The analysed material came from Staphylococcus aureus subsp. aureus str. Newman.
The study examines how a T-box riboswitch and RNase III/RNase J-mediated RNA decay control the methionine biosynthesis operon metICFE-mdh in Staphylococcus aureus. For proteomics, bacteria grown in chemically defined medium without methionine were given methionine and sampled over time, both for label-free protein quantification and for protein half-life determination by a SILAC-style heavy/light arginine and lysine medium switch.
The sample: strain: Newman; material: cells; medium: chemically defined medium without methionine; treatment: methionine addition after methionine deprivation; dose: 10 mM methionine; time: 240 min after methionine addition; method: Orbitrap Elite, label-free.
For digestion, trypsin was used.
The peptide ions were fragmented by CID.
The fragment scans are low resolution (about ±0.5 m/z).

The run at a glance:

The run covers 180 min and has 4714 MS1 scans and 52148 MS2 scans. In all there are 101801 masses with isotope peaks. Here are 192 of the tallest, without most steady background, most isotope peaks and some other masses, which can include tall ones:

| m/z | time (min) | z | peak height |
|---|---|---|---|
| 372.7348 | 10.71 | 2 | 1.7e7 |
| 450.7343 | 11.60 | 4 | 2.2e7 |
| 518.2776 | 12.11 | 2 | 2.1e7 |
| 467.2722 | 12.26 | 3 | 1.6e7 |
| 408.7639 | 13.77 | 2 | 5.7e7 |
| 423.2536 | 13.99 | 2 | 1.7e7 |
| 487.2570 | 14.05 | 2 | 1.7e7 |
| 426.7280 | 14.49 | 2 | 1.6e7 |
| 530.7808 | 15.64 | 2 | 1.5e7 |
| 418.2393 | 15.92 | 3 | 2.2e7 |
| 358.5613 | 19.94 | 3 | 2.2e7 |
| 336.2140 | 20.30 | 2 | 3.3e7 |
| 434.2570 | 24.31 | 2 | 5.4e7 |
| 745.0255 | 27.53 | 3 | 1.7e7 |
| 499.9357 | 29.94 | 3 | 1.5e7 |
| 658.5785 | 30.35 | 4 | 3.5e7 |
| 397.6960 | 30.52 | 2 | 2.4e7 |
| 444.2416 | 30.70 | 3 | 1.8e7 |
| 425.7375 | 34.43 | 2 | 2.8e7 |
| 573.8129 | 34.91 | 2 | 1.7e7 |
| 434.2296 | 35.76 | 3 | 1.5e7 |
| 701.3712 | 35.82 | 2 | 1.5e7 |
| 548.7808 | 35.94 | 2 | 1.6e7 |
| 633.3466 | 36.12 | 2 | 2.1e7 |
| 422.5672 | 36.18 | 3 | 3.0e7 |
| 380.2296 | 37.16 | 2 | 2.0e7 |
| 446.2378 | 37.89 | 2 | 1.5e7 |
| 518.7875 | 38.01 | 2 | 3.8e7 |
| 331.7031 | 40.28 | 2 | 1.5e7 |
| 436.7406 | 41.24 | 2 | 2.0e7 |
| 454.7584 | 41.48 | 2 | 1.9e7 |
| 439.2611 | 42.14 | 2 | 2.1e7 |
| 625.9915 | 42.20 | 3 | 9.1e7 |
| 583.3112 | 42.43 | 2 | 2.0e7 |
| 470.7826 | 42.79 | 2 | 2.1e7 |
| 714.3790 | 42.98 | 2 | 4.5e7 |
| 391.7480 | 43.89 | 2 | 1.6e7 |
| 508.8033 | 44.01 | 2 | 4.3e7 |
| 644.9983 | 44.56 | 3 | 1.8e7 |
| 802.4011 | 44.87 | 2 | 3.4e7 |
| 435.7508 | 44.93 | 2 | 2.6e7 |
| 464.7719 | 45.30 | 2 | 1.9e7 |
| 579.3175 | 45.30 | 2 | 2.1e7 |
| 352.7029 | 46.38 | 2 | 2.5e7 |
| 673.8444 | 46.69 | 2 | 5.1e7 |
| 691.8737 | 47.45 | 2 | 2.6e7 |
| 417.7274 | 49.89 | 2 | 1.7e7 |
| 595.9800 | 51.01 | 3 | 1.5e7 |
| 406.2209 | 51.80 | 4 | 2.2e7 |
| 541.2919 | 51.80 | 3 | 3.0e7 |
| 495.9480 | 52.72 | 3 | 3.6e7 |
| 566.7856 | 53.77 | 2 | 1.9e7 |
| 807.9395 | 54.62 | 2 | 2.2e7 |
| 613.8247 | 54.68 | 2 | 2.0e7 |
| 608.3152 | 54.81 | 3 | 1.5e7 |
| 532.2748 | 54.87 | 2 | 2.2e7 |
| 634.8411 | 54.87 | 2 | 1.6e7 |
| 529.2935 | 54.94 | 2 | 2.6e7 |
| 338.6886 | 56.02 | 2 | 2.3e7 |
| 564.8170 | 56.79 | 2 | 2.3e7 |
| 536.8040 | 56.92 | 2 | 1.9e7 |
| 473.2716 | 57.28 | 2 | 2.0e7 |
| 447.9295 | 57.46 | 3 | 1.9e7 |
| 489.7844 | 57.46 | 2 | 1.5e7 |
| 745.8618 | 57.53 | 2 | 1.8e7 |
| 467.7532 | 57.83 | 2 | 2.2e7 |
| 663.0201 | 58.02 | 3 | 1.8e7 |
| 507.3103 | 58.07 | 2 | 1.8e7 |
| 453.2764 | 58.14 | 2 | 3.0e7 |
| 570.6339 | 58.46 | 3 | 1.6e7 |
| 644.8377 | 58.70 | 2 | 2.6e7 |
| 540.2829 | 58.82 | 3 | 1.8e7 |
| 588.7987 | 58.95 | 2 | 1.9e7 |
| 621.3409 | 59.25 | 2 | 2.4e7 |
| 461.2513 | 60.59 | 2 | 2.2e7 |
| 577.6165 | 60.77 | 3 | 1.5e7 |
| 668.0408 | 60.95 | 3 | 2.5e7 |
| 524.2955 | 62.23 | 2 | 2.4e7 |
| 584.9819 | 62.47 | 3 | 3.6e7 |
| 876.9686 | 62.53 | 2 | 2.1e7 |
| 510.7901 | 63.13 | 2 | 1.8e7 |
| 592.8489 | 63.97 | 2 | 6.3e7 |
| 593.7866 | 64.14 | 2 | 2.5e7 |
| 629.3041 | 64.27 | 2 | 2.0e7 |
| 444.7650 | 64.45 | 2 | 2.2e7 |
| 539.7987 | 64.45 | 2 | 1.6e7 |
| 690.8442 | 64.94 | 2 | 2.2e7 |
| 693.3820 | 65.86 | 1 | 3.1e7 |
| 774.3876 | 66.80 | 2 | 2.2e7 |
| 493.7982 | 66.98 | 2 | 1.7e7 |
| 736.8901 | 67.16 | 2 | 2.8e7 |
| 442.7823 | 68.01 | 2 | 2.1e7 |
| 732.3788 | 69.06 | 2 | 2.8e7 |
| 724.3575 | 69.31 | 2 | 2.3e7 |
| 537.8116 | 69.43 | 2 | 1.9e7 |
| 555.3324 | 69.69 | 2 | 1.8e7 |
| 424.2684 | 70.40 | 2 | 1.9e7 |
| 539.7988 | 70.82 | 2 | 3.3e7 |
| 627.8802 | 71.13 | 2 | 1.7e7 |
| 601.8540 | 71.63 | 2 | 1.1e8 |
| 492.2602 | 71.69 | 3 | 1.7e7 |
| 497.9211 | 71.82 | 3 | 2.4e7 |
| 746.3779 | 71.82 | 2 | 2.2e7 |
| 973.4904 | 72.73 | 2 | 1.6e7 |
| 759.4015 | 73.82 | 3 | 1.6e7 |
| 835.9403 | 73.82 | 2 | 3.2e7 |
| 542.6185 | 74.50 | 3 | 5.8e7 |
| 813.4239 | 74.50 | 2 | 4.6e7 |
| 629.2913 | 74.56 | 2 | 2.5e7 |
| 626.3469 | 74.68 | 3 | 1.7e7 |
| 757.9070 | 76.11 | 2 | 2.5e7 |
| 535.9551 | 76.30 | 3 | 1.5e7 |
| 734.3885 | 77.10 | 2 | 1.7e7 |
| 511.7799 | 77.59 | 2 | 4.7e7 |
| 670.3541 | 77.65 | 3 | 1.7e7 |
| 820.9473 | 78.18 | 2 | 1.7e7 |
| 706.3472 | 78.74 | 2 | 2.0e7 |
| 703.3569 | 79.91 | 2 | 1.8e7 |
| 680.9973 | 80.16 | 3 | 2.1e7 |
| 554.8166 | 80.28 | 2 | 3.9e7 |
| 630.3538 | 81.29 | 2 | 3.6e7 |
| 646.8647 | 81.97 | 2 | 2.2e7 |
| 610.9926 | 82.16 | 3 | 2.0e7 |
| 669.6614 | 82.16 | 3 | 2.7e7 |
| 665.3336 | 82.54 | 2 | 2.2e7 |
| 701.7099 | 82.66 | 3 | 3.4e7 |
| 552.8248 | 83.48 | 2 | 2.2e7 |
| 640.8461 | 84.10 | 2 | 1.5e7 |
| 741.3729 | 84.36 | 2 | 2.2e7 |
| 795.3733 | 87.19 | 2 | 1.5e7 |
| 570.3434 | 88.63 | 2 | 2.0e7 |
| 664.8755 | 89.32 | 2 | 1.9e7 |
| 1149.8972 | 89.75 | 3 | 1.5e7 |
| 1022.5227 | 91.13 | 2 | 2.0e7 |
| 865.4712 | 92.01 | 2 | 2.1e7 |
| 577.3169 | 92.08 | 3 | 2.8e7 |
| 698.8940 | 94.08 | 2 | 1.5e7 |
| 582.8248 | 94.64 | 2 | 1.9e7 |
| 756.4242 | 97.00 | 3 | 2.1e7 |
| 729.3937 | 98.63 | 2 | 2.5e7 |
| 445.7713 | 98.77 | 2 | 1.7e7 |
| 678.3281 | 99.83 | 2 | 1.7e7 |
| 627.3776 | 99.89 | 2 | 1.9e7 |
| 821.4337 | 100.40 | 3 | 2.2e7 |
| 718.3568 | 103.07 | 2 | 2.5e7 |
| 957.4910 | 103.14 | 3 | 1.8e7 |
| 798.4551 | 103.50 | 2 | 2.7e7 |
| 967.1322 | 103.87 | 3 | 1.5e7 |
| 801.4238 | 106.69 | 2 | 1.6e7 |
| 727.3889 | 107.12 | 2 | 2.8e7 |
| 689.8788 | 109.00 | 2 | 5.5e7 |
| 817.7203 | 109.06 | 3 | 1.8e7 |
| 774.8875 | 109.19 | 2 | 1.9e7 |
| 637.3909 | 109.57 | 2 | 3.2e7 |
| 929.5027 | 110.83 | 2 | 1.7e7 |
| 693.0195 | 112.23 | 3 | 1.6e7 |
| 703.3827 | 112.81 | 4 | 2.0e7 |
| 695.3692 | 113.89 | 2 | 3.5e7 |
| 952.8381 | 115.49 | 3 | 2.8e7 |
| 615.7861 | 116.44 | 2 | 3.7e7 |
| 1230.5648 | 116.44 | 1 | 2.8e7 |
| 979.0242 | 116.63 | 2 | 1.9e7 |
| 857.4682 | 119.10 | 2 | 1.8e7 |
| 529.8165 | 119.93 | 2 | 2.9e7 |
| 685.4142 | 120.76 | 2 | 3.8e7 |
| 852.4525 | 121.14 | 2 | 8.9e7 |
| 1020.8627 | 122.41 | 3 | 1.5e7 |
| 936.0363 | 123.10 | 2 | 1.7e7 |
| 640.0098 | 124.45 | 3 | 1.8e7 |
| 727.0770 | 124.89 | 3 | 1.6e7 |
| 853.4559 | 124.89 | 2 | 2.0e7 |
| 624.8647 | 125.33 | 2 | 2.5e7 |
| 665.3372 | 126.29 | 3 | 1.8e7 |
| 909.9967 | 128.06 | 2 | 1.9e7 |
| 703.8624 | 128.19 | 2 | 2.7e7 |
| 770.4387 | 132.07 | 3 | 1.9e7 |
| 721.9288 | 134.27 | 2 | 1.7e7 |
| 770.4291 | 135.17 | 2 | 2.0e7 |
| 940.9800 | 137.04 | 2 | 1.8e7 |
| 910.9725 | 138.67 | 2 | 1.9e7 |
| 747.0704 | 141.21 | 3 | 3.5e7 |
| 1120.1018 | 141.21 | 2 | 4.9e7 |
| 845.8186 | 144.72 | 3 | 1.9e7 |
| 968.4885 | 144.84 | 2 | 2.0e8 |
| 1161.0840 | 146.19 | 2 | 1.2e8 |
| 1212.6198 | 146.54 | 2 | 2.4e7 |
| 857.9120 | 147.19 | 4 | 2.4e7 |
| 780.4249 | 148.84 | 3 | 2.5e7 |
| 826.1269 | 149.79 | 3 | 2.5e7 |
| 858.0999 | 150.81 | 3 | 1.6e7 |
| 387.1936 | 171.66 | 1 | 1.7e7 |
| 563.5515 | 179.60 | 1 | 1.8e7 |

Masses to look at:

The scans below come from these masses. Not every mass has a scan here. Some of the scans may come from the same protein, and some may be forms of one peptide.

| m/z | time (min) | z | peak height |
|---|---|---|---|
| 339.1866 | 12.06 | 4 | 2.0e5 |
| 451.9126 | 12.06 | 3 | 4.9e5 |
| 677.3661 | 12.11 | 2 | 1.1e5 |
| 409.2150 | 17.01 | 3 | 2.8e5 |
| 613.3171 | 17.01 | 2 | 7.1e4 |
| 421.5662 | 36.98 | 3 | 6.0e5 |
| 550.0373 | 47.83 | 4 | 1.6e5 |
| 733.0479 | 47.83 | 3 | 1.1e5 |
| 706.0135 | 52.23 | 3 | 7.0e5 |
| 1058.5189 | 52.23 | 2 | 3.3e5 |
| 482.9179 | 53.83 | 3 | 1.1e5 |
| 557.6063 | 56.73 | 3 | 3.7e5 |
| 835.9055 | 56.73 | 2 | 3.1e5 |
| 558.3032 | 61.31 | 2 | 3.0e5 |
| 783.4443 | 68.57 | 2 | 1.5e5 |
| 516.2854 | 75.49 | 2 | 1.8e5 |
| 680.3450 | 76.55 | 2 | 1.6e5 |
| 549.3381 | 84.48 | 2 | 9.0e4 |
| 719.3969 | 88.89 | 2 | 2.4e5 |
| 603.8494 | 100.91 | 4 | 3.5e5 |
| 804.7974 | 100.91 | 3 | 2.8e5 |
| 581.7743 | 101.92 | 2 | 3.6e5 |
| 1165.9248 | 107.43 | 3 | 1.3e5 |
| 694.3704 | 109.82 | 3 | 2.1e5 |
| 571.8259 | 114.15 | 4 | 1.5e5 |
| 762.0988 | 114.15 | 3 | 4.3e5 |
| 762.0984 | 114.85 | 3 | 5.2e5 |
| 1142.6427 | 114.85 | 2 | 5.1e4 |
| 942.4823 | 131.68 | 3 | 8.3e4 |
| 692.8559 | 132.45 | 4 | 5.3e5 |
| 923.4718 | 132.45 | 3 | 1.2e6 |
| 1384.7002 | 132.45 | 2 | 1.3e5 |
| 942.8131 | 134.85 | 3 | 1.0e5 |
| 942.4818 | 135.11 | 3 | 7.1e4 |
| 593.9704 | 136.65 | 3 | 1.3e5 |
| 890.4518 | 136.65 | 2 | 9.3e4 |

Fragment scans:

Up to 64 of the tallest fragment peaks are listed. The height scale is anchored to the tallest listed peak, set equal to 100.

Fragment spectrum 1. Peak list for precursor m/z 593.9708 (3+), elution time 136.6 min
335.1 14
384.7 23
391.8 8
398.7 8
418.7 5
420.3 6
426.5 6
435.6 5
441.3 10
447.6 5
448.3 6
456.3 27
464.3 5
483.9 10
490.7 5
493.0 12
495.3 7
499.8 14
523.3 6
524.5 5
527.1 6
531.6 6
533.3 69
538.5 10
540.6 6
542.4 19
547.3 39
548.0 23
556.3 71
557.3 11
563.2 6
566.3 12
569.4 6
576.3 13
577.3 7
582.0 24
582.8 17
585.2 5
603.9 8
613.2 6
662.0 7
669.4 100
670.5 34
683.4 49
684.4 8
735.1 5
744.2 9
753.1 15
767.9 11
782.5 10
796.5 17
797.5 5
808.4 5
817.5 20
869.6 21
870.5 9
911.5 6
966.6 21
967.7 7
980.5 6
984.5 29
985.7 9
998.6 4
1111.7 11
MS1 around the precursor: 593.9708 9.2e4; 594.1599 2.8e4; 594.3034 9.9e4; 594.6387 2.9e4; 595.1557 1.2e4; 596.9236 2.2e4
Identified fragments:
441.3 y3 +FFK
556.3 y4 +D
669.4 y5 +L
782.5 y6 +L
391.8 y6++
869.6 y7 +S
984.5 y8 +D
493.0 y8++
569.4 b5
683.4 b6 +N
796.5 b7 +I
398.7 b7++
911.5 b8 +D
456.3 b8++
998.6 b9 +S
499.8 b9++
1111.7 b10 +L
744.2 b13++ +LDF
966.6 y8-H2O
483.9 y8-H2O++
980.5 b9-H2O
547.3 b10-H2O++
603.9 b11-H2O++
808.4 b14-H2O++
817.5 b14++ or y14-H2O++
557.3 y4 isotope
684.4 b6 isotope
797.5 b7 isotope
870.5 y7 isotope
967.7 y8-H2O isotope
985.7 y8 isotope
Sequence: KGYGYNIDSLLDFFK
Chance of being right: 0.99

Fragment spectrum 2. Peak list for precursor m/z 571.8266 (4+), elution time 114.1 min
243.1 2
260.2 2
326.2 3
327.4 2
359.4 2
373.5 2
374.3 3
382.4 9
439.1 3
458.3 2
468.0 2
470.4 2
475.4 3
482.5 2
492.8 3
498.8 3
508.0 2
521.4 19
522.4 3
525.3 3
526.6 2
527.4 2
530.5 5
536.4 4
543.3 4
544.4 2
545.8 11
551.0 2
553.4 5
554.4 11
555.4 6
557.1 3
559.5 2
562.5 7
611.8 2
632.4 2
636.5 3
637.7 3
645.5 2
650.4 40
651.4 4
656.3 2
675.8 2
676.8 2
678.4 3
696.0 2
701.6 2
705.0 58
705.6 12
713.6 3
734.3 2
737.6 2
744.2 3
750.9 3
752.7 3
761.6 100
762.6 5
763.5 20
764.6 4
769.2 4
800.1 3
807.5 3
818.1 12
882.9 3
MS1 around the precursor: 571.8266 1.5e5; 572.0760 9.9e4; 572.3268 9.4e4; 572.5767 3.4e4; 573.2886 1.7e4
Identified fragments:
374.3 y3 +NLK
521.4 y4 +F
650.4 y5 +E
763.5 y6 +L
382.4 y6++
525.3 b5
705.0 b13++
761.6 b14++ +I
818.1 b15++ +L
545.8 b15+++
522.4 y4 isotope
651.4 y5 isotope
764.6 y6 isotope
Sequence: KVVVVDDEKPIADILEFNLK
Chance of being right: 0.99

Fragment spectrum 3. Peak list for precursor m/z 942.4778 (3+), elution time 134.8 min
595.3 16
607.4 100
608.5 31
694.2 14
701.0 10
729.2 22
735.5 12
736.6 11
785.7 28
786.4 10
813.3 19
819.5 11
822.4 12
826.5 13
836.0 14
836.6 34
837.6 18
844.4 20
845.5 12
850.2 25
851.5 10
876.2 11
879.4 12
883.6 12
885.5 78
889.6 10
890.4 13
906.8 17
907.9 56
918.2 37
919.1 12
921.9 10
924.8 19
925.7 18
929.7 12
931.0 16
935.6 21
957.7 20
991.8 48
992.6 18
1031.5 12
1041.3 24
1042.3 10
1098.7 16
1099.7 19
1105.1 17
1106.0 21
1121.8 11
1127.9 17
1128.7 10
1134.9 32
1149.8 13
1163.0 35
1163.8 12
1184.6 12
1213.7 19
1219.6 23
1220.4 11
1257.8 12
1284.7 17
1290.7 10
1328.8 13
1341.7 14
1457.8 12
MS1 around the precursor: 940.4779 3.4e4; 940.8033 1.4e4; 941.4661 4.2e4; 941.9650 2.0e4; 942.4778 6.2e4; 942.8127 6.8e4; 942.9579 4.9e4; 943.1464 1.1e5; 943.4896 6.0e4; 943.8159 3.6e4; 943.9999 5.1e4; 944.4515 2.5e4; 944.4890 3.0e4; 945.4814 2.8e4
Identified fragments:
607.4 y5
735.5 y6 +K
836.6 y7 +T
935.6 y8 +V
1098.7 y9 +Y
1213.7 y10 +D
1328.8 y11 +D
729.2 y13++ +GA
785.7 y14++ +L
850.2 y15++ +E
906.8 y16++ +L
991.8 y18++ +LG
1041.3 y19++ +V
1105.1 y20++ +K
1163.0 y21++ +D
885.5 y24+++ +SEI
844.4 b7
957.7 b8 +L
819.5 y7-NH3
1149.8 b21-H2O++
1099.7 a10
608.5 y5 isotope
837.6 y7 isotope
845.5 b7 isotope
Sequence: (+57.02)-DSEIDKVLGLELGADDYVTKPFSTR
Chance of being right: 0.40
Not ruled out: DSE(+57.02)IDKVLGLELGADDYVTKPFSTR, probability 0.10; D(+57.02)SEIDKVLGLELGADDYVTKPFSTR, probability 0.10

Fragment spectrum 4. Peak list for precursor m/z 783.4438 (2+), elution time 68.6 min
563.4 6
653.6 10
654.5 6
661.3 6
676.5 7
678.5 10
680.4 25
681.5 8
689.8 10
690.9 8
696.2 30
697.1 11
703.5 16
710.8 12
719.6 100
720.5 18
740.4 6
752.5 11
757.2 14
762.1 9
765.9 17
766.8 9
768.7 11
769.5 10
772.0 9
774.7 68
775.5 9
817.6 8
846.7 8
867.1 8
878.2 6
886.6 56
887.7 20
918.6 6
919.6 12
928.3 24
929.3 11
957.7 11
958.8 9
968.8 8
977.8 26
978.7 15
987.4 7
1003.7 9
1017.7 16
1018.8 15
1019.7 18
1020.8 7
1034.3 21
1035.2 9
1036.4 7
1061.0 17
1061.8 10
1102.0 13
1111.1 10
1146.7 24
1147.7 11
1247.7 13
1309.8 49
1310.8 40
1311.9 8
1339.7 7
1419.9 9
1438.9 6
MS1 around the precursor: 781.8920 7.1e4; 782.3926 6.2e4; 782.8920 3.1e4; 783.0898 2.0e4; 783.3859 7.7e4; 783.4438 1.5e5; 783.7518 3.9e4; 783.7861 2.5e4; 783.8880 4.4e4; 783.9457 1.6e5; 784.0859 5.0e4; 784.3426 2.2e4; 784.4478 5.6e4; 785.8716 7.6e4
Identified fragments:
563.4 y5
676.5 y6 +I
886.6 y8 +PI
1017.7 y9 +M
1146.7 y10 +E
1309.8 y11 +Y
719.6 y12++ +K
680.4 b5
1003.7 b8 +PII
1247.7 b10 +ML
1419.9 b12 +TA
774.7 prec-H2O++
681.5 b5 isotope
887.7 y8 isotope
1147.7 y10 isotope
1310.8 y11 isotope
Sequence: KKYEMPIIMLTAK
Chance of being right: 0.99

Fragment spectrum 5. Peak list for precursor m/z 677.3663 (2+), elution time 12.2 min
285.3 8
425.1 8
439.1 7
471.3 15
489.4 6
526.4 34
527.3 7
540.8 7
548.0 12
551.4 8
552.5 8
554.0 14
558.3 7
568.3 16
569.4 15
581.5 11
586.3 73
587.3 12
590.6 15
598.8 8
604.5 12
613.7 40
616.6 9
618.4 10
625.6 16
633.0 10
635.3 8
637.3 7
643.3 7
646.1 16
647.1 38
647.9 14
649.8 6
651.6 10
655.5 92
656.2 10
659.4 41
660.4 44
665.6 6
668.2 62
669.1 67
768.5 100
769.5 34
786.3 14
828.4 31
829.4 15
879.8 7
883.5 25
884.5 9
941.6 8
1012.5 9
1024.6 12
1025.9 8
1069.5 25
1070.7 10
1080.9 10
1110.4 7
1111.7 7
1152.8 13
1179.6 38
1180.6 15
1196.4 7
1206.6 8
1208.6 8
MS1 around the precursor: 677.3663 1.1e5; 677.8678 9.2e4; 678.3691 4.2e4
Identified fragments:
526.4 y4
655.5 y5 +E
768.5 y6 +I
883.5 y7 +D
1012.5 y8 +E
1069.5 y9 +G
613.7 y10++ +R
285.3 b2 +KR
471.3 b4 +GE
586.3 b5 +D
828.4 b7 +IE
941.6 b8 +L
1179.6 b10 +TH
637.3 y5-H2O
604.5 y10-H2O++
568.3 b5-H2O
1024.6 b9-H2O
558.3 a5
668.2 prec-H2O++
527.3 y4 isotope
587.3 b5 isotope
769.5 y6 isotope
829.4 b7 isotope
884.5 y7 isotope
1070.7 y9 isotope
1180.6 b10 isotope
Sequence: KRGEDIELTHR
Chance of being right: 0.99

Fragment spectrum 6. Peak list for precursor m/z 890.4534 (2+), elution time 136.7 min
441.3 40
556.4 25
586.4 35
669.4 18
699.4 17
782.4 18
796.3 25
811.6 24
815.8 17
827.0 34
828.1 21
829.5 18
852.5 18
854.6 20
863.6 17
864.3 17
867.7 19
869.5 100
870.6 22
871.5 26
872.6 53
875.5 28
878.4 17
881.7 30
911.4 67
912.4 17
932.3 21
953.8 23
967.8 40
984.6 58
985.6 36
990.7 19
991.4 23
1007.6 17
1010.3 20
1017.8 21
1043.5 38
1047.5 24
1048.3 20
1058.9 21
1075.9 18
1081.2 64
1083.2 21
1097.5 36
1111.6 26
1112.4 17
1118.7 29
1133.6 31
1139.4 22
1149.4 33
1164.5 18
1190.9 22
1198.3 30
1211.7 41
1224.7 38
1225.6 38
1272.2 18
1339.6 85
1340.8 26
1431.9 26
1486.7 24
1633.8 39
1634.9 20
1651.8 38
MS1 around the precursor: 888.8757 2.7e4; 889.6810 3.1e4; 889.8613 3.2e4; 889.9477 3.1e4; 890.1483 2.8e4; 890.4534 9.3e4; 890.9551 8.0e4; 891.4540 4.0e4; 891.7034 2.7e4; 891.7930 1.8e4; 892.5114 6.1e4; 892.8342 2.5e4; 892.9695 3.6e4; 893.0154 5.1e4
Same neutral mass as scan 1, in a different charge state and at about the same time. Shared peaks include scan 1's b7, b8, b10, y3, y5, y6, y7 and y8.
Identified fragments:
441.3 y3 +FFK
669.4 y5 +LD
782.4 y6 +L
869.5 y7 +S
984.6 y8 +D
1097.5 y9 +I
1211.7 y10 +N
1651.8 y14
796.3 b7
911.4 b8 +D
1111.6 b10 +SL
1224.7 b11 +L
1339.6 b12 +D
1486.7 b13 +F
1633.8 b14 +F
556.4 y4 or b10++
881.7 prec-H2O++
870.6 y7 isotope
912.4 b8 isotope
985.6 y8 isotope
1340.8 b12 isotope
1634.9 b14 isotope
Sequence: KGYGYNIDSLLDFFK
Chance of being right: 0.99

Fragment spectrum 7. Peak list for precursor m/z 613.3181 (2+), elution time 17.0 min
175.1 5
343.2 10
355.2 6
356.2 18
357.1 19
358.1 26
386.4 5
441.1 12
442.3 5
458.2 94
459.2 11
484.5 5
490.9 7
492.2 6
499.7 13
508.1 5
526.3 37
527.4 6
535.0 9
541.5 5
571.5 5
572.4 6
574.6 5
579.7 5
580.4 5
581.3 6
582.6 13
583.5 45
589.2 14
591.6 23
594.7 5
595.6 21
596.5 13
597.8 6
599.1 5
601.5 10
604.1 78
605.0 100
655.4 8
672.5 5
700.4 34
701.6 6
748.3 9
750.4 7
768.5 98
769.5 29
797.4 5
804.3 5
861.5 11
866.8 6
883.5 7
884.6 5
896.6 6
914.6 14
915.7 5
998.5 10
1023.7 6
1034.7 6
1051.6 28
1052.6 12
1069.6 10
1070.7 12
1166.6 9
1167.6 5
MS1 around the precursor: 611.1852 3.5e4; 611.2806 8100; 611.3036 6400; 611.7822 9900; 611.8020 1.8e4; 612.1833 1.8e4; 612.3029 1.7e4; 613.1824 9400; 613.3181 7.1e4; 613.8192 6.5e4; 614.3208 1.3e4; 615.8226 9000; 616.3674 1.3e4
Against scan 5, this peptide measures about 128.10 Da lighter. Shared peaks include scan 5's y4, y5, y6, y7 and y9. Moved by the same mass: that scan's b4 to 343.2 (b3 here), b5 to 458.2 (b4 here), b7 to 700.4 (b6 here), b10 to 1051.6 (b9 here).
Identified fragments:
175.1 y1 +R
526.3 y4 +LTH
655.4 y5 +E
768.5 y6 +I
883.5 y7 +D
1069.6 y9 +GE
343.2 b3 +RGE
458.2 b4 +D
571.5 b5 +I
700.4 b6 +E
914.6 b8 +LT
1051.6 b9 +H
750.4 y6-H2O
441.1 b4-NH3
896.6 b8-H2O
1034.7 b9-NH3
1023.7 a9
604.1 prec-H2O++
459.2 b4 isotope
527.4 y4 isotope
701.6 b6 isotope
769.5 y6 isotope
884.6 y7 isotope
915.7 b8 isotope
1052.6 b9 isotope
Sequence: RGEDIELTHR
Chance of being right: 0.99

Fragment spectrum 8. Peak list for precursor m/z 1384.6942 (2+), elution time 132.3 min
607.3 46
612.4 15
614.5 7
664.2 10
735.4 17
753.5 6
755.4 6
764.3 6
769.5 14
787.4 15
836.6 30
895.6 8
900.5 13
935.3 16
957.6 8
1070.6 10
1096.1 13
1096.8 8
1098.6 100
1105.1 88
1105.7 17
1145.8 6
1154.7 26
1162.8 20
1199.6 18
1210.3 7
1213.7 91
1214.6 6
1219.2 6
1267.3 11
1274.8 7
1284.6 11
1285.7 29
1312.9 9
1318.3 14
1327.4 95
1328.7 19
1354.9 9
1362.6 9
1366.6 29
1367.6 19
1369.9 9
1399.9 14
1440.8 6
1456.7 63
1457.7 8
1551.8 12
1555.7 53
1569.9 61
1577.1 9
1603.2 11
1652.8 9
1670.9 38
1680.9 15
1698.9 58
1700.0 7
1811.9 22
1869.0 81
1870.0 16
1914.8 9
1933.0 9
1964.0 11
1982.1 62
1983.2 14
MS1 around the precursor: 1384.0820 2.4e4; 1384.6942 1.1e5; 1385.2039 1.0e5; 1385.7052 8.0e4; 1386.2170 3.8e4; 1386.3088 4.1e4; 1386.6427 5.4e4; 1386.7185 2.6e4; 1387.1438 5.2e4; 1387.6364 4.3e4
Identified fragments:
607.3 y5
735.4 y6 +K
836.6 y7 +T
1098.6 y9 +YV
1213.7 y10 +D
1328.7 y11 +D
1399.9 y12 +A
1456.7 y13 +G
1569.9 y14 +L
1698.9 y15 +E
1811.9 y16 +L
1869.0 y17 +G
935.3 y17++
1982.1 y18 +L
1105.1 y20++ +KV
1162.8 y21++ +D
1219.2 y22++ +I
1327.4 y24++ +SE
787.4 b7
900.5 b8 +L
957.6 b9 +G
1070.6 b10 +L
1199.6 b11 +E
1312.9 b12 +L
1369.9 b13 +G
1440.8 b14 +A
1555.7 b15 +D
1670.9 b16 +D
1933.0 b18 +YV
1551.8 y14-H2O
1680.9 y15-H2O
1964.0 y18-H2O
1096.1 y20-H2O++
1210.3 y22-H2O++
1274.8 y23-H2O++
1318.3 y24-H2O++
769.5 b7-H2O
1652.8 b16-H2O
1214.6 y10 isotope
1457.7 y13 isotope
1700.0 y15 isotope
1870.0 y17 isotope
1983.2 y18 isotope
Sequence: DSEIDKVLGLELGADDYVTKPFSTR
Chance of being right: 0.90

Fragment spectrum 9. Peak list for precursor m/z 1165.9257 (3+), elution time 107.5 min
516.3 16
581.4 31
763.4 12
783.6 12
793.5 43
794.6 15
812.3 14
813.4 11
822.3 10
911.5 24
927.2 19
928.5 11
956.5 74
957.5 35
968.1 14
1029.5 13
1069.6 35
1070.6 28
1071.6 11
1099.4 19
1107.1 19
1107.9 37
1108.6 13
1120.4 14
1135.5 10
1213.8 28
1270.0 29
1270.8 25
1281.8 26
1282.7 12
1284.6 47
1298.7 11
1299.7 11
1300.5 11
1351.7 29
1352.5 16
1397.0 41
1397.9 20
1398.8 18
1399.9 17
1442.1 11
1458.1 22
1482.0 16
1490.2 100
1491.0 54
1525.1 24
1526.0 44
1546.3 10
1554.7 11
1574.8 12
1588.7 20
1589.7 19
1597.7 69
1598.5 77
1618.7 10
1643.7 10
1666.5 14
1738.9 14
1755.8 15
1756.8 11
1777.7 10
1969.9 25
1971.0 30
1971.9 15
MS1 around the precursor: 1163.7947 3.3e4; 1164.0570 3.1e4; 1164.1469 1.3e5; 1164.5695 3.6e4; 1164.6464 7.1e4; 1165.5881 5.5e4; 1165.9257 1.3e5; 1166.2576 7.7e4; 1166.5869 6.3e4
Identified fragments:
581.4 y5
793.5 y7 +PD
956.5 y8 +Y
1069.6 y9 +I
1281.8 y11 +IV
1397.0 y12 +D
1099.4 y19++
1284.6 y23++
1442.1 y26++ +AQD
1490.2 y27++ +P
1554.7 y28++ +Q
1597.7 y29++ +S
516.3 b4
812.3 b7 +PAQ
1298.7 b12
1643.7 b15 +TN(+0.98)E
1107.9 b20++
1213.8 b22++ +IV
1351.7 b24++ +IY
1458.1 b26++ +PD
1574.8 b28++ +AY
1618.7 b29++ +S
1738.9 y15 or b16-H2O
794.6 y7 isotope
957.5 y8 isotope
1070.6 y9 isotope
1282.7 y11 isotope
1299.7 b12 isotope
1397.9 y12 isotope
Sequence: HYSQPAQDTGNVTN(+0.98)EITIKDIVIYPDAYSIK at M+1
Chance of being right: 0.50
Not ruled out: HYSQPAQDTGN(+0.98)VTNEITIKDIVIYPDAYSIK at M+1, probability 0.25; HYSQPAQ(+0.98)DTGNVTNEITIKDIVIYPDAYSIK at M+1, probability 0.15

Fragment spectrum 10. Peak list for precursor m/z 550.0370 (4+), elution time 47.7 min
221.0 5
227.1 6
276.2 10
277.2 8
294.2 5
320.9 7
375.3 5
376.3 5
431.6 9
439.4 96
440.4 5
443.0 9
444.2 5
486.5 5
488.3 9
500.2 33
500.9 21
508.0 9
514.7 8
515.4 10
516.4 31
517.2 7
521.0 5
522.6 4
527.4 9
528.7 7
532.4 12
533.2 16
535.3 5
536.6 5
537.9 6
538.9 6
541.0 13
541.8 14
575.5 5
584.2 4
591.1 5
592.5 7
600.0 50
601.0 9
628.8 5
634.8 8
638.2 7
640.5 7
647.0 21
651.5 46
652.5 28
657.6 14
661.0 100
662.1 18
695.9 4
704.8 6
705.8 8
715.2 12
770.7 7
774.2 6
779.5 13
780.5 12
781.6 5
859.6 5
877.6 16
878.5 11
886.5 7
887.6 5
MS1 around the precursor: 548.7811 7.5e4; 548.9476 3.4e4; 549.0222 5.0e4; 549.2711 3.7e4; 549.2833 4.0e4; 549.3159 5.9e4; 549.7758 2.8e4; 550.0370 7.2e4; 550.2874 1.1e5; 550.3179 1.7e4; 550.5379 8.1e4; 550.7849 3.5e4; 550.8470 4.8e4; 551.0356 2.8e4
Identified fragments:
276.2 y2 +TR
375.3 y3 +V
488.3 y4 +I
651.5 y5 +Y
780.5 y6 +E
877.6 y7 +P
439.4 y7++
508.0 y8++ +H
600.0 y10++ +PS
657.6 y11++ +D
715.2 y12++ +D
779.5 y13++ +E
527.4 b4
640.5 b5 +I
443.0 b7++ +ED
500.2 b8++ +D
592.5 b10++ +PS
661.0 b11++ +H
516.4 b13+++ +PE
859.6 y7-H2O
781.6 y6 isotope
878.5 y7 isotope
Sequence: LREKIEDDPSHPEYIVTR
Chance of being right: 0.99

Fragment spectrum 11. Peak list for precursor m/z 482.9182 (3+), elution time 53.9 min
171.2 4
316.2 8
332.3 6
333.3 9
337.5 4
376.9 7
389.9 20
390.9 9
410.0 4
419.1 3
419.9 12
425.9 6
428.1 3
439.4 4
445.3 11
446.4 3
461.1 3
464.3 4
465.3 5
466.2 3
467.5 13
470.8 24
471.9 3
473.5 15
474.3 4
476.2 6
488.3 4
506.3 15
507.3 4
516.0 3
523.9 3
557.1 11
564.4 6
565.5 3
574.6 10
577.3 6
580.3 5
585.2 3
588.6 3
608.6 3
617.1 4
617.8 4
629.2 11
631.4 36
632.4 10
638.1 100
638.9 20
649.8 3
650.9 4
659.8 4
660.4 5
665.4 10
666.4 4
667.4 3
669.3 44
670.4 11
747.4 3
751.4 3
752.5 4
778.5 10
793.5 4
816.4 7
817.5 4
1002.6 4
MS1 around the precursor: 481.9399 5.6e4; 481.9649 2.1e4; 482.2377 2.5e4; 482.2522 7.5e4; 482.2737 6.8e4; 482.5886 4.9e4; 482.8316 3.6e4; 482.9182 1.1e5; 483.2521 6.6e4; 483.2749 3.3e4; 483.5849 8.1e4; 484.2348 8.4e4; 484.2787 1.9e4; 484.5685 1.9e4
Identified fragments:
332.3 y3 +GKK
445.3 y4 +L
574.6 y5 +E
631.4 y6 +G
316.2 y6++
778.5 y7 +F
389.9 y7++
588.6 y10++ +FSY
506.3 b4
669.3 b5 +Y
816.4 b6 +F
1002.6 b8 +GE
650.9 b11++ +LGK
488.3 b4-H2O
446.4 y4 isotope
507.3 b4 isotope
632.4 y6 isotope
670.4 b5 isotope
817.5 b6 isotope
Sequence: RDFSYFGELGKK
Chance of being right: 0.99

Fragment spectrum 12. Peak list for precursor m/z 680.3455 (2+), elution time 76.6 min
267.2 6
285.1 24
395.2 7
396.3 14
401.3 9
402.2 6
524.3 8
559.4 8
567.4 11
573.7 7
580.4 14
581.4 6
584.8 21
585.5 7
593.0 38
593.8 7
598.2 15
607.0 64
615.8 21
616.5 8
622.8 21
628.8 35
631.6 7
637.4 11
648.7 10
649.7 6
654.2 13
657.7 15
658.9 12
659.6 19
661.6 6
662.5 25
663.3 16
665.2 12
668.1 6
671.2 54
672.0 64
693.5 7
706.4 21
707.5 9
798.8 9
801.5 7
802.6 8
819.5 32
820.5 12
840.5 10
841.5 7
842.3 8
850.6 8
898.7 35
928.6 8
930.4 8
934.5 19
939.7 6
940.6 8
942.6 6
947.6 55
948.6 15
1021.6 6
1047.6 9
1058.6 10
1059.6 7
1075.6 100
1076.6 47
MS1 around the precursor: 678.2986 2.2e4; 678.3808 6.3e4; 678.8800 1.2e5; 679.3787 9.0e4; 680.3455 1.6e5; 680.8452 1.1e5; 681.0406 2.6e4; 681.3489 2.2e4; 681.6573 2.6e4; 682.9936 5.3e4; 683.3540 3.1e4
Identified fragments:
285.1 y2 +HE
654.2 y5 +LQQ
1021.6 y8 +GYF
396.3 b4
559.4 b5 +Y
706.4 b6 +F
819.5 b7 +L
947.6 b8 +Q
1075.6 b9 +Q
607.0 b10++ +H
267.2 y2-H2O
395.2 y3-H2O
524.3 y4-NH3
580.4 y10-H2O++
930.4 b8-NH3
1058.6 b9-NH3
1047.6 a9
401.3 y6++ or b7-H2O++
671.2 prec-H2O++
707.5 b6 isotope
820.5 b7 isotope
948.6 b8 isotope
1059.6 b9-NH3 isotope
1076.6 b9 isotope
Sequence: (+26.02)-RGVGYFLQQHE
Chance of being right: 0.65

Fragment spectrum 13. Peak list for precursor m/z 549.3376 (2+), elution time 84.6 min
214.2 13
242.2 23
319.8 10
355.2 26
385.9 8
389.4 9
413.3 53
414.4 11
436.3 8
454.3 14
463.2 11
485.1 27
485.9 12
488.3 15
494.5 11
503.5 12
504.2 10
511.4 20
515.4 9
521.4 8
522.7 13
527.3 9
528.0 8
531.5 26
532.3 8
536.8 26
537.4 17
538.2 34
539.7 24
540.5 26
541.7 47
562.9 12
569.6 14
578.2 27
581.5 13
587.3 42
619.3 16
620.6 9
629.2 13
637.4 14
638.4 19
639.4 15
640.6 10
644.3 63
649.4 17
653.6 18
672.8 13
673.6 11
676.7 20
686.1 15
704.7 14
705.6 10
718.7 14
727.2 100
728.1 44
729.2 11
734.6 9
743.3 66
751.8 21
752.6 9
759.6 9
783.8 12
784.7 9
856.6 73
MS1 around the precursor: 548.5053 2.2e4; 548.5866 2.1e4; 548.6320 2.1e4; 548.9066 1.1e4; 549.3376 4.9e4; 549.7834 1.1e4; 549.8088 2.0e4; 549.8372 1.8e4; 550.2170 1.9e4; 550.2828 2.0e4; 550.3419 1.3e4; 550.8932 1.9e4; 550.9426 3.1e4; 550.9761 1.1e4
Identified fragments:
488.3 y5
587.3 y6 +V
644.3 y7 +G
743.3 y8 +V
856.6 y9 +I
242.2 b2 +(+57.02)-IA
355.2 b3 +I
454.3 b4 +V
511.4 b5 +G
413.3 y4-H2O
436.3 b4-H2O
649.4 b7-H2O
214.2 a2
540.5 prec-H2O++
414.4 y4-H2O isotope
Sequence: (+57.02)-IAIVGVGNLGK
Chance of being right: 0.65

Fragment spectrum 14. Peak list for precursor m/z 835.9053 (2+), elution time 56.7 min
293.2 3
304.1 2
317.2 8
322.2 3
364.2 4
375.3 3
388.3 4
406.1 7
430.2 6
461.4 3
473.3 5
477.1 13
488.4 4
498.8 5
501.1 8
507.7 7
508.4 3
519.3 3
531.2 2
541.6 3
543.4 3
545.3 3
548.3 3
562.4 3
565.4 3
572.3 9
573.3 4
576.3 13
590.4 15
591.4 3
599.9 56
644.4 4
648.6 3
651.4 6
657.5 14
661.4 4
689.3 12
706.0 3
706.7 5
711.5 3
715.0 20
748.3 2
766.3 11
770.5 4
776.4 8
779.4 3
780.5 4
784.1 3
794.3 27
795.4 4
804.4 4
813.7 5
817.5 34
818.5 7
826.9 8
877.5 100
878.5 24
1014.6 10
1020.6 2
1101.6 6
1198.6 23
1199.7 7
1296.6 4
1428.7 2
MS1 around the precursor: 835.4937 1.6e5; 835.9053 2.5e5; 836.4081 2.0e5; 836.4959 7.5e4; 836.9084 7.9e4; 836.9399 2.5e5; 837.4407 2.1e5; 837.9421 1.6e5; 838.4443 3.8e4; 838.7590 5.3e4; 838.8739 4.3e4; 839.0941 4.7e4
Relative to scan 10, this peptide measures about 526.32 Da lighter. Recurring here: that scan's y4, y5, y6, y7, y8++, y10++, y12++ and y13++.
Identified fragments:
375.3 y3 +VTR
488.4 y4 +I
651.4 y5 +Y
780.5 y6 +E
877.5 y7 +P
1014.6 y8 +H
507.7 y8++
1101.6 y9 +S
1198.6 y10 +P
599.9 y10++
1428.7 y12 +DD
715.0 y12++
779.4 y13++ +E
473.3 b4
794.3 b7 +PSH
1020.6 b9 +PE
776.4 b7-H2O
689.3 b12-H2O++
766.3 a7
657.5 y11++ or b6
826.9 prec-H2O++
795.4 b7 isotope
878.5 y7 isotope
1199.7 y10 isotope
Sequence: IEDDPSHPEYIVTR
Chance of being right: 0.99

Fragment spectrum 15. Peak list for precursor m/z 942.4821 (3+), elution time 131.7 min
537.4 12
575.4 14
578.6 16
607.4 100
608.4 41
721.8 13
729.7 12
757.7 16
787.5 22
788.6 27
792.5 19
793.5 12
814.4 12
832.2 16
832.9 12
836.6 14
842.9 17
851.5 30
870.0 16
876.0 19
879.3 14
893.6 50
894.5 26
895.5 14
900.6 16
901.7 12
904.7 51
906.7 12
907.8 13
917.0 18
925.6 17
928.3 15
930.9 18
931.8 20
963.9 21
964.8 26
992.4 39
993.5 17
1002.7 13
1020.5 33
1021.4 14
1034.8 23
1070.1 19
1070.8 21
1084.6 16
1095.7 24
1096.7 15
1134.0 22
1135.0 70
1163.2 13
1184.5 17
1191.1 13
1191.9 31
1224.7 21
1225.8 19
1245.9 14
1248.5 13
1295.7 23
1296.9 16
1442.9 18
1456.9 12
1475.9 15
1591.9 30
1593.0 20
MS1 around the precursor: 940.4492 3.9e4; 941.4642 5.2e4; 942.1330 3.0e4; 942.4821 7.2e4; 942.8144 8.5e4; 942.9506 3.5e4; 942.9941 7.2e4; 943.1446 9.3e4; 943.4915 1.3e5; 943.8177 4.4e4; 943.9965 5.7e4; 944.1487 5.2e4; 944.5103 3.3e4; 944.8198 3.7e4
Compared with scan 8, the neutral mass is about 57.05 Da heavier. Shared peaks include scan 8's b7, b8, b10 and y5. Moved by the same mass, divided by the ion's charge: scan 8's y6 to 792.5, y7 to 893.6, y12 to 1456.9, y17++ to 963.9, y20++ to 1134.0.
Identified fragments:
607.4 y5
792.5 y6 +K(+57.02)
893.6 y7 +T
992.4 y8 +V
578.6 y9++ +Y
1456.9 y12 +ADD
757.7 y13++ +G
814.4 y14++ +L
963.9 y17++ +GLE
1020.5 y18++ +L
1134.0 y20++ +KV
1191.1 y21++ +D
787.5 b7
900.6 b8 +L
1070.8 b10 +GL
608.4 y5 isotope
793.5 y6 isotope
894.5 y7 isotope
901.7 b8 isotope
993.5 y8 isotope
Sequence: DSEIDKVLGLELGADDYVTK(+57.02)PFSTR
Chance of being right: 0.85

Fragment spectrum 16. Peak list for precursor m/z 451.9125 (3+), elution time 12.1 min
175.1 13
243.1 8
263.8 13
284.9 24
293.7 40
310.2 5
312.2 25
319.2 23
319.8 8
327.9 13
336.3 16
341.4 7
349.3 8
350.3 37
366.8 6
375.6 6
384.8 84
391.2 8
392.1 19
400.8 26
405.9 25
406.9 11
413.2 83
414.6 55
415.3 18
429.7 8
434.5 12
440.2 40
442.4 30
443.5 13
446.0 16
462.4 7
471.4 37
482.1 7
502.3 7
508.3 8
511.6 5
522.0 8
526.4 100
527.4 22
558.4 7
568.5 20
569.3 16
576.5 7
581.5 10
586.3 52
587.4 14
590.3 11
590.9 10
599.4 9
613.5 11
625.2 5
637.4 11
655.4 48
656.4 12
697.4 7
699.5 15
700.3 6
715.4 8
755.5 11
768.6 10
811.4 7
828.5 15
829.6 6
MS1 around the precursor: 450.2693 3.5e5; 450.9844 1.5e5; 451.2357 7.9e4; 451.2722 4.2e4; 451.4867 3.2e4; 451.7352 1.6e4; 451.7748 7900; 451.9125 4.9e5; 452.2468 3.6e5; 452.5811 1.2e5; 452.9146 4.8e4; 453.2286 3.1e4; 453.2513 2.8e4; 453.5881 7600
The same neutral mass as scan 5, at another charge and at about the same time. The peaks in common include that scan's b5, b7, y4, y5, y6 and y10++.
Identified fragments:
175.1 y1 +R
312.2 y2 +H
413.2 y3 +T
526.4 y4 +L
263.8 y4++
655.4 y5 +E
768.6 y6 +I
384.8 y6++
442.4 y7++ +D
613.5 y10++ +RGE
586.3 b5
293.7 b5++
699.5 b6 +I
350.3 b6++
828.5 b7 +E
414.6 b7++
522.0 b9++ +LT
590.3 b10++ +H
508.3 y4-H2O
811.4 b7-NH3
405.9 b7-H2O++
462.4 b8-H2O++
581.5 b10-H2O++
471.4 b4 or b8++
446.0 prec-H2O+++
527.4 y4 isotope
587.4 b5 isotope
656.4 y5 isotope
700.3 b6 isotope
829.6 b7 isotope
Sequence: KRGEDIELTHR
Chance of being right: 0.99

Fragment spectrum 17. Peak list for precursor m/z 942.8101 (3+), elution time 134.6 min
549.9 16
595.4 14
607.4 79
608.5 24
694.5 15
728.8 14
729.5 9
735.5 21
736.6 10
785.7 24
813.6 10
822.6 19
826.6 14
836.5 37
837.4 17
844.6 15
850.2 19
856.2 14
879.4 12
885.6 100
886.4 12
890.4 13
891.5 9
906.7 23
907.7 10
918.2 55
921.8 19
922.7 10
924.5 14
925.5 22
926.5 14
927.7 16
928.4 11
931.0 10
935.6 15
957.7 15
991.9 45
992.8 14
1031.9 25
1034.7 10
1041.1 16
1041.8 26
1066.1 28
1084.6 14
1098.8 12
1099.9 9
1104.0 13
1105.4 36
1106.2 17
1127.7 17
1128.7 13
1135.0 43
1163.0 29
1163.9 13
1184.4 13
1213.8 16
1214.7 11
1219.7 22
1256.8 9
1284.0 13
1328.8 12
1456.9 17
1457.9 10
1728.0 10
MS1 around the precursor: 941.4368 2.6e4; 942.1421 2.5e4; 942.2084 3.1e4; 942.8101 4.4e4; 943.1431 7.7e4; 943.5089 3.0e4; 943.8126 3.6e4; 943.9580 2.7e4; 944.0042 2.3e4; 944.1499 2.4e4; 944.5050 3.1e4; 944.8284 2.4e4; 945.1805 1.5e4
Identified fragments: none
Sequence: no confident match

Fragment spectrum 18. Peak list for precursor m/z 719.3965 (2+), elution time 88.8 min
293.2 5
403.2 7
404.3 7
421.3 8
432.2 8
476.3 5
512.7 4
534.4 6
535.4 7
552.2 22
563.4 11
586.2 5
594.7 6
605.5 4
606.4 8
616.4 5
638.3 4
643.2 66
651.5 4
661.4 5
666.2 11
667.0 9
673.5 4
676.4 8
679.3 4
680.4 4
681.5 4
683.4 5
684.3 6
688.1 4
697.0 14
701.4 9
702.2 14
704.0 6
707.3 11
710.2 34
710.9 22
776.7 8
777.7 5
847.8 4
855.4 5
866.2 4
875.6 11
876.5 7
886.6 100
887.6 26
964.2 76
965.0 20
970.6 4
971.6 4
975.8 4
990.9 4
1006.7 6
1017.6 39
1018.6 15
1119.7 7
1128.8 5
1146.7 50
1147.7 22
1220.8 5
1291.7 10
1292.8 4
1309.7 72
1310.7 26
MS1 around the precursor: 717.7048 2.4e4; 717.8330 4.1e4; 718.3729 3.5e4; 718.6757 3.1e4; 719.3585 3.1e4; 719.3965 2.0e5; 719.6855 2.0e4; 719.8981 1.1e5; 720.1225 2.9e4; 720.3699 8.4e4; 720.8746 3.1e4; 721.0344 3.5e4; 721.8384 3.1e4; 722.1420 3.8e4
Relative to scan 4, this peptide measures about 128.09 Da lighter. Shared peaks include scan 4's y5, y6, y8, y9, y10 and y11. Moved by the same mass: that scan's b5 to 552.2 (b4 here), b8 to 875.6 (b7 here), b10 to 1119.7 (b9 here), b12 to 1291.7 (b11 here).
Identified fragments:
432.2 y4
563.4 y5 +M
676.4 y6 +I
886.6 y8 +PI
1017.6 y9 +M
1146.7 y10 +E
1309.7 y11 +Y
421.3 b3 +KYE
552.2 b4 +M
875.6 b7 +PII
1119.7 b9 +ML
1220.8 b10 +T
1291.7 b11 +A
403.2 b3-H2O
404.3 b3-NH3
534.4 b4-H2O
535.4 b4-NH3
710.2 prec-H2O++
876.5 b7 isotope
887.6 y8 isotope
1018.6 y9 isotope
1147.7 y10 isotope
1292.8 b11 isotope
1310.7 y11 isotope
Sequence: KYEMPIIMLTAK
Chance of being right: 0.99

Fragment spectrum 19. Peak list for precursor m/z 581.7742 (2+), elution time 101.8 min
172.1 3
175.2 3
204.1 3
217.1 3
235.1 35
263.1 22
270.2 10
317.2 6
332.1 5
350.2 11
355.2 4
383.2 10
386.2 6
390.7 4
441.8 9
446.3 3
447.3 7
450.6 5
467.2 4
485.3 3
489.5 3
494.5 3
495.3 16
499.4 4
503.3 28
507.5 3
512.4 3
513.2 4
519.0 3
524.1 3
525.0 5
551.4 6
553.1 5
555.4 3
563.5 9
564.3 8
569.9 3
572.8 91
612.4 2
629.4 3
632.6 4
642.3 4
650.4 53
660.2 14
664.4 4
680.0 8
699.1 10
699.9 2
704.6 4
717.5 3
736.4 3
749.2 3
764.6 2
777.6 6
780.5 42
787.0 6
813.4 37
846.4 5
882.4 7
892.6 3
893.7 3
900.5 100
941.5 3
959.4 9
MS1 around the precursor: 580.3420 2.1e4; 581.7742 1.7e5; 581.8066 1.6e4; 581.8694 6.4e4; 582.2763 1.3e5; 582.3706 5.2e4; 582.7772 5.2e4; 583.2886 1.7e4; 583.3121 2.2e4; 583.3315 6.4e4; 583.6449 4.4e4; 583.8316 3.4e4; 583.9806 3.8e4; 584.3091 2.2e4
Identified fragments:
204.1 y2 +GK
317.2 y3 +L
446.3 y4 +E
503.3 y5 +G
650.4 y6 +F
813.4 y7 +Y
900.5 y8 +S
263.1 b2 +DF
350.2 b3 +S
513.2 b4 +Y
660.2 b5 +F
846.4 b7 +GE
959.4 b8 +L
882.4 y8-H2O
441.8 y8-H2O++
332.1 b3-H2O
495.3 b4-H2O
642.3 b5-H2O
235.1 a2
572.8 prec-H2O++
Sequence: DFSYFGELGK
Chance of being right: 0.99

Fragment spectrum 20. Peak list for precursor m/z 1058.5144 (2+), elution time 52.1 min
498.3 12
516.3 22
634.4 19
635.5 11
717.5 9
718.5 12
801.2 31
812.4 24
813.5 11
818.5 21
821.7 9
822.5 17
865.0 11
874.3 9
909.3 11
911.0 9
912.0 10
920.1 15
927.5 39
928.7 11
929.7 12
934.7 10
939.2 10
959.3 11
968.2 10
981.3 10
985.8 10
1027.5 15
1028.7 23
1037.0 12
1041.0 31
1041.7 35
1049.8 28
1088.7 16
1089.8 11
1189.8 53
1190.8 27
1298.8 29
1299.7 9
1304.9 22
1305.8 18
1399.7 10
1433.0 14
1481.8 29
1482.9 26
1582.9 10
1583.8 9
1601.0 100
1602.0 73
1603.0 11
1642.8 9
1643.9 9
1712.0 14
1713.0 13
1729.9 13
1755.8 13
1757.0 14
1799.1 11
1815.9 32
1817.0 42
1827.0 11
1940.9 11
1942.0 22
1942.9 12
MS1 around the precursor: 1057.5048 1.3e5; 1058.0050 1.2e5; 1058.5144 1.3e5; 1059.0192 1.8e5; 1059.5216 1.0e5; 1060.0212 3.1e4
Identified fragments:
717.5 y6
818.5 y7 +T
1088.7 y10 +GNV
1189.8 y11 +T
1304.9 y12 +D
1601.0 y15 +PAQ
801.2 y15++
865.0 y16++ +Q
1815.9 y17 +S
516.3 b4
812.4 b7 +PAQ
927.5 b8 +D
1028.7 b9 +T
1298.8 b12 +GNV
1399.7 b13 +T
1642.8 b15 +NE
1755.8 b16 +I
1582.9 y15-H2O
498.3 b4-H2O
1049.8 prec-H2O++
813.5 b7 isotope
928.7 b8 isotope
1089.8 y10 isotope
1190.8 y11 isotope
1299.7 b12 isotope
1305.8 y12 isotope
1583.8 y15-H2O isotope
1602.0 y15 isotope
1643.9 b15 isotope
1817.0 y17 isotope
Sequence: HYSQPAQDTGNVTNEITIK
Chance of being right: 0.99

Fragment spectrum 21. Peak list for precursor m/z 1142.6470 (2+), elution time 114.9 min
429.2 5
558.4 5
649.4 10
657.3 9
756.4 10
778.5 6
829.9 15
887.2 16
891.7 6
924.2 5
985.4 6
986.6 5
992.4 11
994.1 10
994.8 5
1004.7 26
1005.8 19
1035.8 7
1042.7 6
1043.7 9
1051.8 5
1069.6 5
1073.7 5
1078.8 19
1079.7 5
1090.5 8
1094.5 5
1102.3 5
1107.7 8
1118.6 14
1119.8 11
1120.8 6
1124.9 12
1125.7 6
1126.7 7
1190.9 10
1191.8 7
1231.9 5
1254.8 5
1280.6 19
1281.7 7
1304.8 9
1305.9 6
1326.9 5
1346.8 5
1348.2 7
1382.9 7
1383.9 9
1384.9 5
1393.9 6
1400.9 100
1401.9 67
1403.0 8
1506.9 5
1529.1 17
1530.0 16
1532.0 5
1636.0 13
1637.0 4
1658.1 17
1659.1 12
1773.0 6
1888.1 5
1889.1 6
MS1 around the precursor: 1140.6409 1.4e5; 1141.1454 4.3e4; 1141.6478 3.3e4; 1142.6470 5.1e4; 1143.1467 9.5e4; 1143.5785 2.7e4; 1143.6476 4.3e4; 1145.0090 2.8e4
Identified fragments:
649.4 y5
778.5 y6 +E
891.7 y7 +L
1004.7 y8 +I
1190.9 y10 +AD
1400.9 y12 +PI
1529.1 y13 +K
1658.1 y14 +E
829.9 y14++
1773.0 y15 +D
887.2 y15++
1888.1 y16 +D
994.1 y17++ +V
1043.7 y18++ +V
756.4 b7
1094.5 b10 +KPI
1280.6 b12 +AD
1393.9 b13 +I
1506.9 b14 +L
1636.0 b15 +E
986.6 y8-H2O
1382.9 y12-H2O
1383.9 y12-NH3
1005.8 y8 isotope
1191.8 y10 isotope
1281.7 b12 isotope
1384.9 y12-NH3 isotope
1401.9 y12 isotope
1530.0 y13 isotope
1637.0 b15 isotope
1659.1 y14 isotope
1889.1 y16 isotope
Sequence: VVVVDDEKPIADILEFNLKK
Chance of being right: 0.99

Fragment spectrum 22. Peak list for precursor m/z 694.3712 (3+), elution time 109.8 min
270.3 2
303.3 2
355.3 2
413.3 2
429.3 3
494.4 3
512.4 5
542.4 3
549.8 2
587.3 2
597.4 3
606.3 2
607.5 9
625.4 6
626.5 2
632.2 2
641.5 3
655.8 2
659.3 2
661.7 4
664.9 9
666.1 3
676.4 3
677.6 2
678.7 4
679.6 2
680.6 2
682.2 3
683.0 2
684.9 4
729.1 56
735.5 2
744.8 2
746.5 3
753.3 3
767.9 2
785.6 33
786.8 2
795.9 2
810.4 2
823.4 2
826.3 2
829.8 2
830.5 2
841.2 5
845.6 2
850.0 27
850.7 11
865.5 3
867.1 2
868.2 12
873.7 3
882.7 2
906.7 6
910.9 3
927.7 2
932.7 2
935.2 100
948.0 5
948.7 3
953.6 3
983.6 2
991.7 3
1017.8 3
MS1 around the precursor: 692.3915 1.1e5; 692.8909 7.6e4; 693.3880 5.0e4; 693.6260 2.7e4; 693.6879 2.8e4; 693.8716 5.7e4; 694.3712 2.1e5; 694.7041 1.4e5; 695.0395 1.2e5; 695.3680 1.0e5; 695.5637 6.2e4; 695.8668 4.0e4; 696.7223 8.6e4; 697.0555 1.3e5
Against scan 8, this peptide measures about 687.28 Da lighter. Moved by the same mass: scan 8's b11 to 512.4 (b5 here), b12 to 625.4 (b6 here), b13 to 682.2 (b7 here), b14 to 753.3 (b8 here), b15 to 868.2 (b9 here).
Identified fragments:
729.1 y13++
785.6 y14++ +L
850.0 y15++ +E
512.4 b5
625.4 b6 +L
682.2 b7 +G
753.3 b8 +A
868.2 b9 +D
607.5 y10++ or y5
664.9 y11++ or b13-H2O++
935.2 y17++ or y8
626.5 b6 isotope
Sequence: VLGLELGADDYVTKPFSTR
Chance of being right: 0.99

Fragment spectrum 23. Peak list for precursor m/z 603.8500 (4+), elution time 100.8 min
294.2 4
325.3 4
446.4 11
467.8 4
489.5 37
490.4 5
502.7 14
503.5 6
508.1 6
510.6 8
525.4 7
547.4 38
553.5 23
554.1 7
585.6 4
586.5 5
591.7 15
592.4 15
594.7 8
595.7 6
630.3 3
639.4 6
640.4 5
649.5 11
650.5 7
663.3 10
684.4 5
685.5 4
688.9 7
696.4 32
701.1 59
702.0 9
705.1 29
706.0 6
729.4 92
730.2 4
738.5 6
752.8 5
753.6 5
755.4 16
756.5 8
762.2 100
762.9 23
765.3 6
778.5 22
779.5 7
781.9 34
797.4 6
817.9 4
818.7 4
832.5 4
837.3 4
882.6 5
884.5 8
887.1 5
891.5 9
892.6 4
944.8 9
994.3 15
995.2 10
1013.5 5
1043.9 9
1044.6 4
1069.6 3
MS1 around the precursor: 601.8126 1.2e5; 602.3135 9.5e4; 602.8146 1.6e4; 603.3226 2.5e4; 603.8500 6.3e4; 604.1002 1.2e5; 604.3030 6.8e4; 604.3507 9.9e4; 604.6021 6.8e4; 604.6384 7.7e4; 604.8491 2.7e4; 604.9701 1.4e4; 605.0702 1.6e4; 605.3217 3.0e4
Relative to scan 21, this peptide measures about 128.09 Da heavier. Shared peaks include scan 21's y5, y6, y7, y15++, y17++ and y18++. Shifted by that mass: scan 21's b7 to 884.5 (b8 here).
Identified fragments:
649.5 y5
778.5 y6 +E
891.5 y7 +L
446.4 y7++
701.1 y12++
510.6 y13+++ +K
553.5 y14+++ +E
887.1 y15++ +D
591.7 y15+++
944.8 y16++ +D
994.3 y17++ +V
663.3 y17+++
1043.9 y18++ +V
729.4 y19+++ +V
525.4 b5
755.4 b7 +DD
884.5 b8 +E
705.1 b13++
882.6 b16++ +ILE
1069.6 b19++ +FNL
756.5 b7 isotope
779.5 y6 isotope
892.6 y7 isotope
Sequence: KVVVVDDEKPIADILEFNLKK
Chance of being right: 0.99

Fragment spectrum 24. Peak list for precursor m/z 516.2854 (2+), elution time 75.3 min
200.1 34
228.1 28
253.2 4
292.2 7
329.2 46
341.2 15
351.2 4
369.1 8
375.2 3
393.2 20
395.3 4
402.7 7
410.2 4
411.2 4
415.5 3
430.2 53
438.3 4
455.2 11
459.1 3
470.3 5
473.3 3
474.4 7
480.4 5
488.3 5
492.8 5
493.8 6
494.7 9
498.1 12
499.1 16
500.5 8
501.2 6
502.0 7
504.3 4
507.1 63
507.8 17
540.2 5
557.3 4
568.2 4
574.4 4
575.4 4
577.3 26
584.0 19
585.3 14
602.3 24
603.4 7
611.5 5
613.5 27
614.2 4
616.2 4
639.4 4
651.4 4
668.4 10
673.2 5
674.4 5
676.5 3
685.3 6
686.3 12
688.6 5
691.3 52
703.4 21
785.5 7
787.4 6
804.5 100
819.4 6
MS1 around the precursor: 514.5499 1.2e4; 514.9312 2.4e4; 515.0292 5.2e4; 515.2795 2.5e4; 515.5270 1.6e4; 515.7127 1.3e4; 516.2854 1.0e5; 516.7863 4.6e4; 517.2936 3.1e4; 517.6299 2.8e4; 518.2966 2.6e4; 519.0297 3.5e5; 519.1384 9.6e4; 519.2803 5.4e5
Identified fragments:
329.2 y3 +PGR
430.2 y4 +T
577.3 y5 +F
691.3 y6 +N
804.5 y7 +L
228.1 b2 +(+57.02)-GI
341.2 b3 +L
455.2 b4 +N
602.3 b5 +F
703.4 b6 +T
674.4 y6-NH3
787.4 y7-NH3
438.3 b4-NH3
585.3 b5-NH3
685.3 b6-H2O
686.3 b6-NH3
200.1 a2
507.1 prec-H2O++
603.4 b5 isotope
Sequence: (+57.02)-GILNFTPGR
Chance of being right: 0.80

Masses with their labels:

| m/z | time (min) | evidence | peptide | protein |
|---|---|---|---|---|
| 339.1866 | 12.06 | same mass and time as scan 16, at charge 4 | KRGEDIELTHR | walR |
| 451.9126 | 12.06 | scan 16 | KRGEDIELTHR | walR |
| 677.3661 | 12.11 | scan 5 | KRGEDIELTHR | walR |
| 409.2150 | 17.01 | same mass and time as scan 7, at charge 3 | RGEDIELTHR | walR |
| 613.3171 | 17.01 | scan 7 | RGEDIELTHR | walR |
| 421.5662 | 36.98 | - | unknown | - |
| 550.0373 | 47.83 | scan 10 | LREKIEDDPSHPEYIVTR | walR |
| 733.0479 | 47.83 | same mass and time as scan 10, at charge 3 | LREKIEDDPSHPEYIVTR | walR |
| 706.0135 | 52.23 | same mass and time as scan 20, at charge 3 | HYSQPAQDTGNVTNEITIK | walR |
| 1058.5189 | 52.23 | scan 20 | HYSQPAQDTGNVTNEITIK | walR |
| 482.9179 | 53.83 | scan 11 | RDFSYFGELGKK | rex |
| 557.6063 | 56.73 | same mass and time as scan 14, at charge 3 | IEDDPSHPEYIVTR | walR |
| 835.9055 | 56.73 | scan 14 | IEDDPSHPEYIVTR | walR |
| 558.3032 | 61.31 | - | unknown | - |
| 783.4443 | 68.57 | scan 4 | KKYEMPIIMLTAK | walR |
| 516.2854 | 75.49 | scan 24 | (+57.02)-GILNFTPGR (uncertain) | rex, if the peptide is right |
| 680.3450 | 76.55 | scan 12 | (+26.02)-RGVGYFLQQHE (uncertain) | walR, if the peptide is right |
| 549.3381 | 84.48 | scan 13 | (+57.02)-IAIVGVGNLGK (uncertain) | rex, if the peptide is right |
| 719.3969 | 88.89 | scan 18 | KYEMPIIMLTAK | walR |
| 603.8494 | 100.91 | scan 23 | KVVVVDDEKPIADILEFNLKK | walR |
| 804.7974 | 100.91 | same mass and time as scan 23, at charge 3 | KVVVVDDEKPIADILEFNLKK | walR |
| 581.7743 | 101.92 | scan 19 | DFSYFGELGK | rex |
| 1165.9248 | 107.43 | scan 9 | HYSQPAQDTGNVTN(+0.98)EITIKDIVIYPDAYSIK at M+1 (uncertain) | walR |
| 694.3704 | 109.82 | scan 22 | VLGLELGADDYVTKPFSTR | walR |
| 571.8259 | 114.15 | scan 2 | KVVVVDDEKPIADILEFNLK | walR |
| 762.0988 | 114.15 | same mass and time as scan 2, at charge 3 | KVVVVDDEKPIADILEFNLK | walR |
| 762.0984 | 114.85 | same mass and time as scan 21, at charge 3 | VVVVDDEKPIADILEFNLKK | walR |
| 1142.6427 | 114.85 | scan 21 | VVVVDDEKPIADILEFNLKK | walR |
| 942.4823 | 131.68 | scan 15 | DSEIDKVLGLELGADDYVTK(+57.02)PFSTR | walR |
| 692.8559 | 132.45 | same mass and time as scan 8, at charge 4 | DSEIDKVLGLELGADDYVTKPFSTR | walR |
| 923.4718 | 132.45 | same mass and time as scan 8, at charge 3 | DSEIDKVLGLELGADDYVTKPFSTR | walR |
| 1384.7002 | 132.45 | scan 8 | DSEIDKVLGLELGADDYVTKPFSTR | walR |
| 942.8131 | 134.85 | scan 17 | unknown | - |
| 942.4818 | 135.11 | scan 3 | (+57.02)-DSEIDKVLGLELGADDYVTKPFSTR (only a guess) | walR, if the peptide is right |
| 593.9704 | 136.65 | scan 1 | KGYGYNIDSLLDFFK | rex |
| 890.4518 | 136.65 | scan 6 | KGYGYNIDSLLDFFK | rex |

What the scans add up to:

- Scans 1, 6, 11 and 19: 3 peptides of Redox-sensing transcriptional repressor Rex (rex, A6QIP3). These scans cover residues 51-76 of its 211 residues. Scans 13 and 24 may belong here too.
- Scans 2, 4, 5, 7, 8, 9, 10, 14, 15, 16, 18, 20, 21, 22 and 23: 13 peptides of Transcriptional regulatory protein WalR (walR, A6QD57). These scans cover residues 4-24, 70-107, 120-161 and 205-222 of its 233 residues. Scans 3 and 12 may belong here too.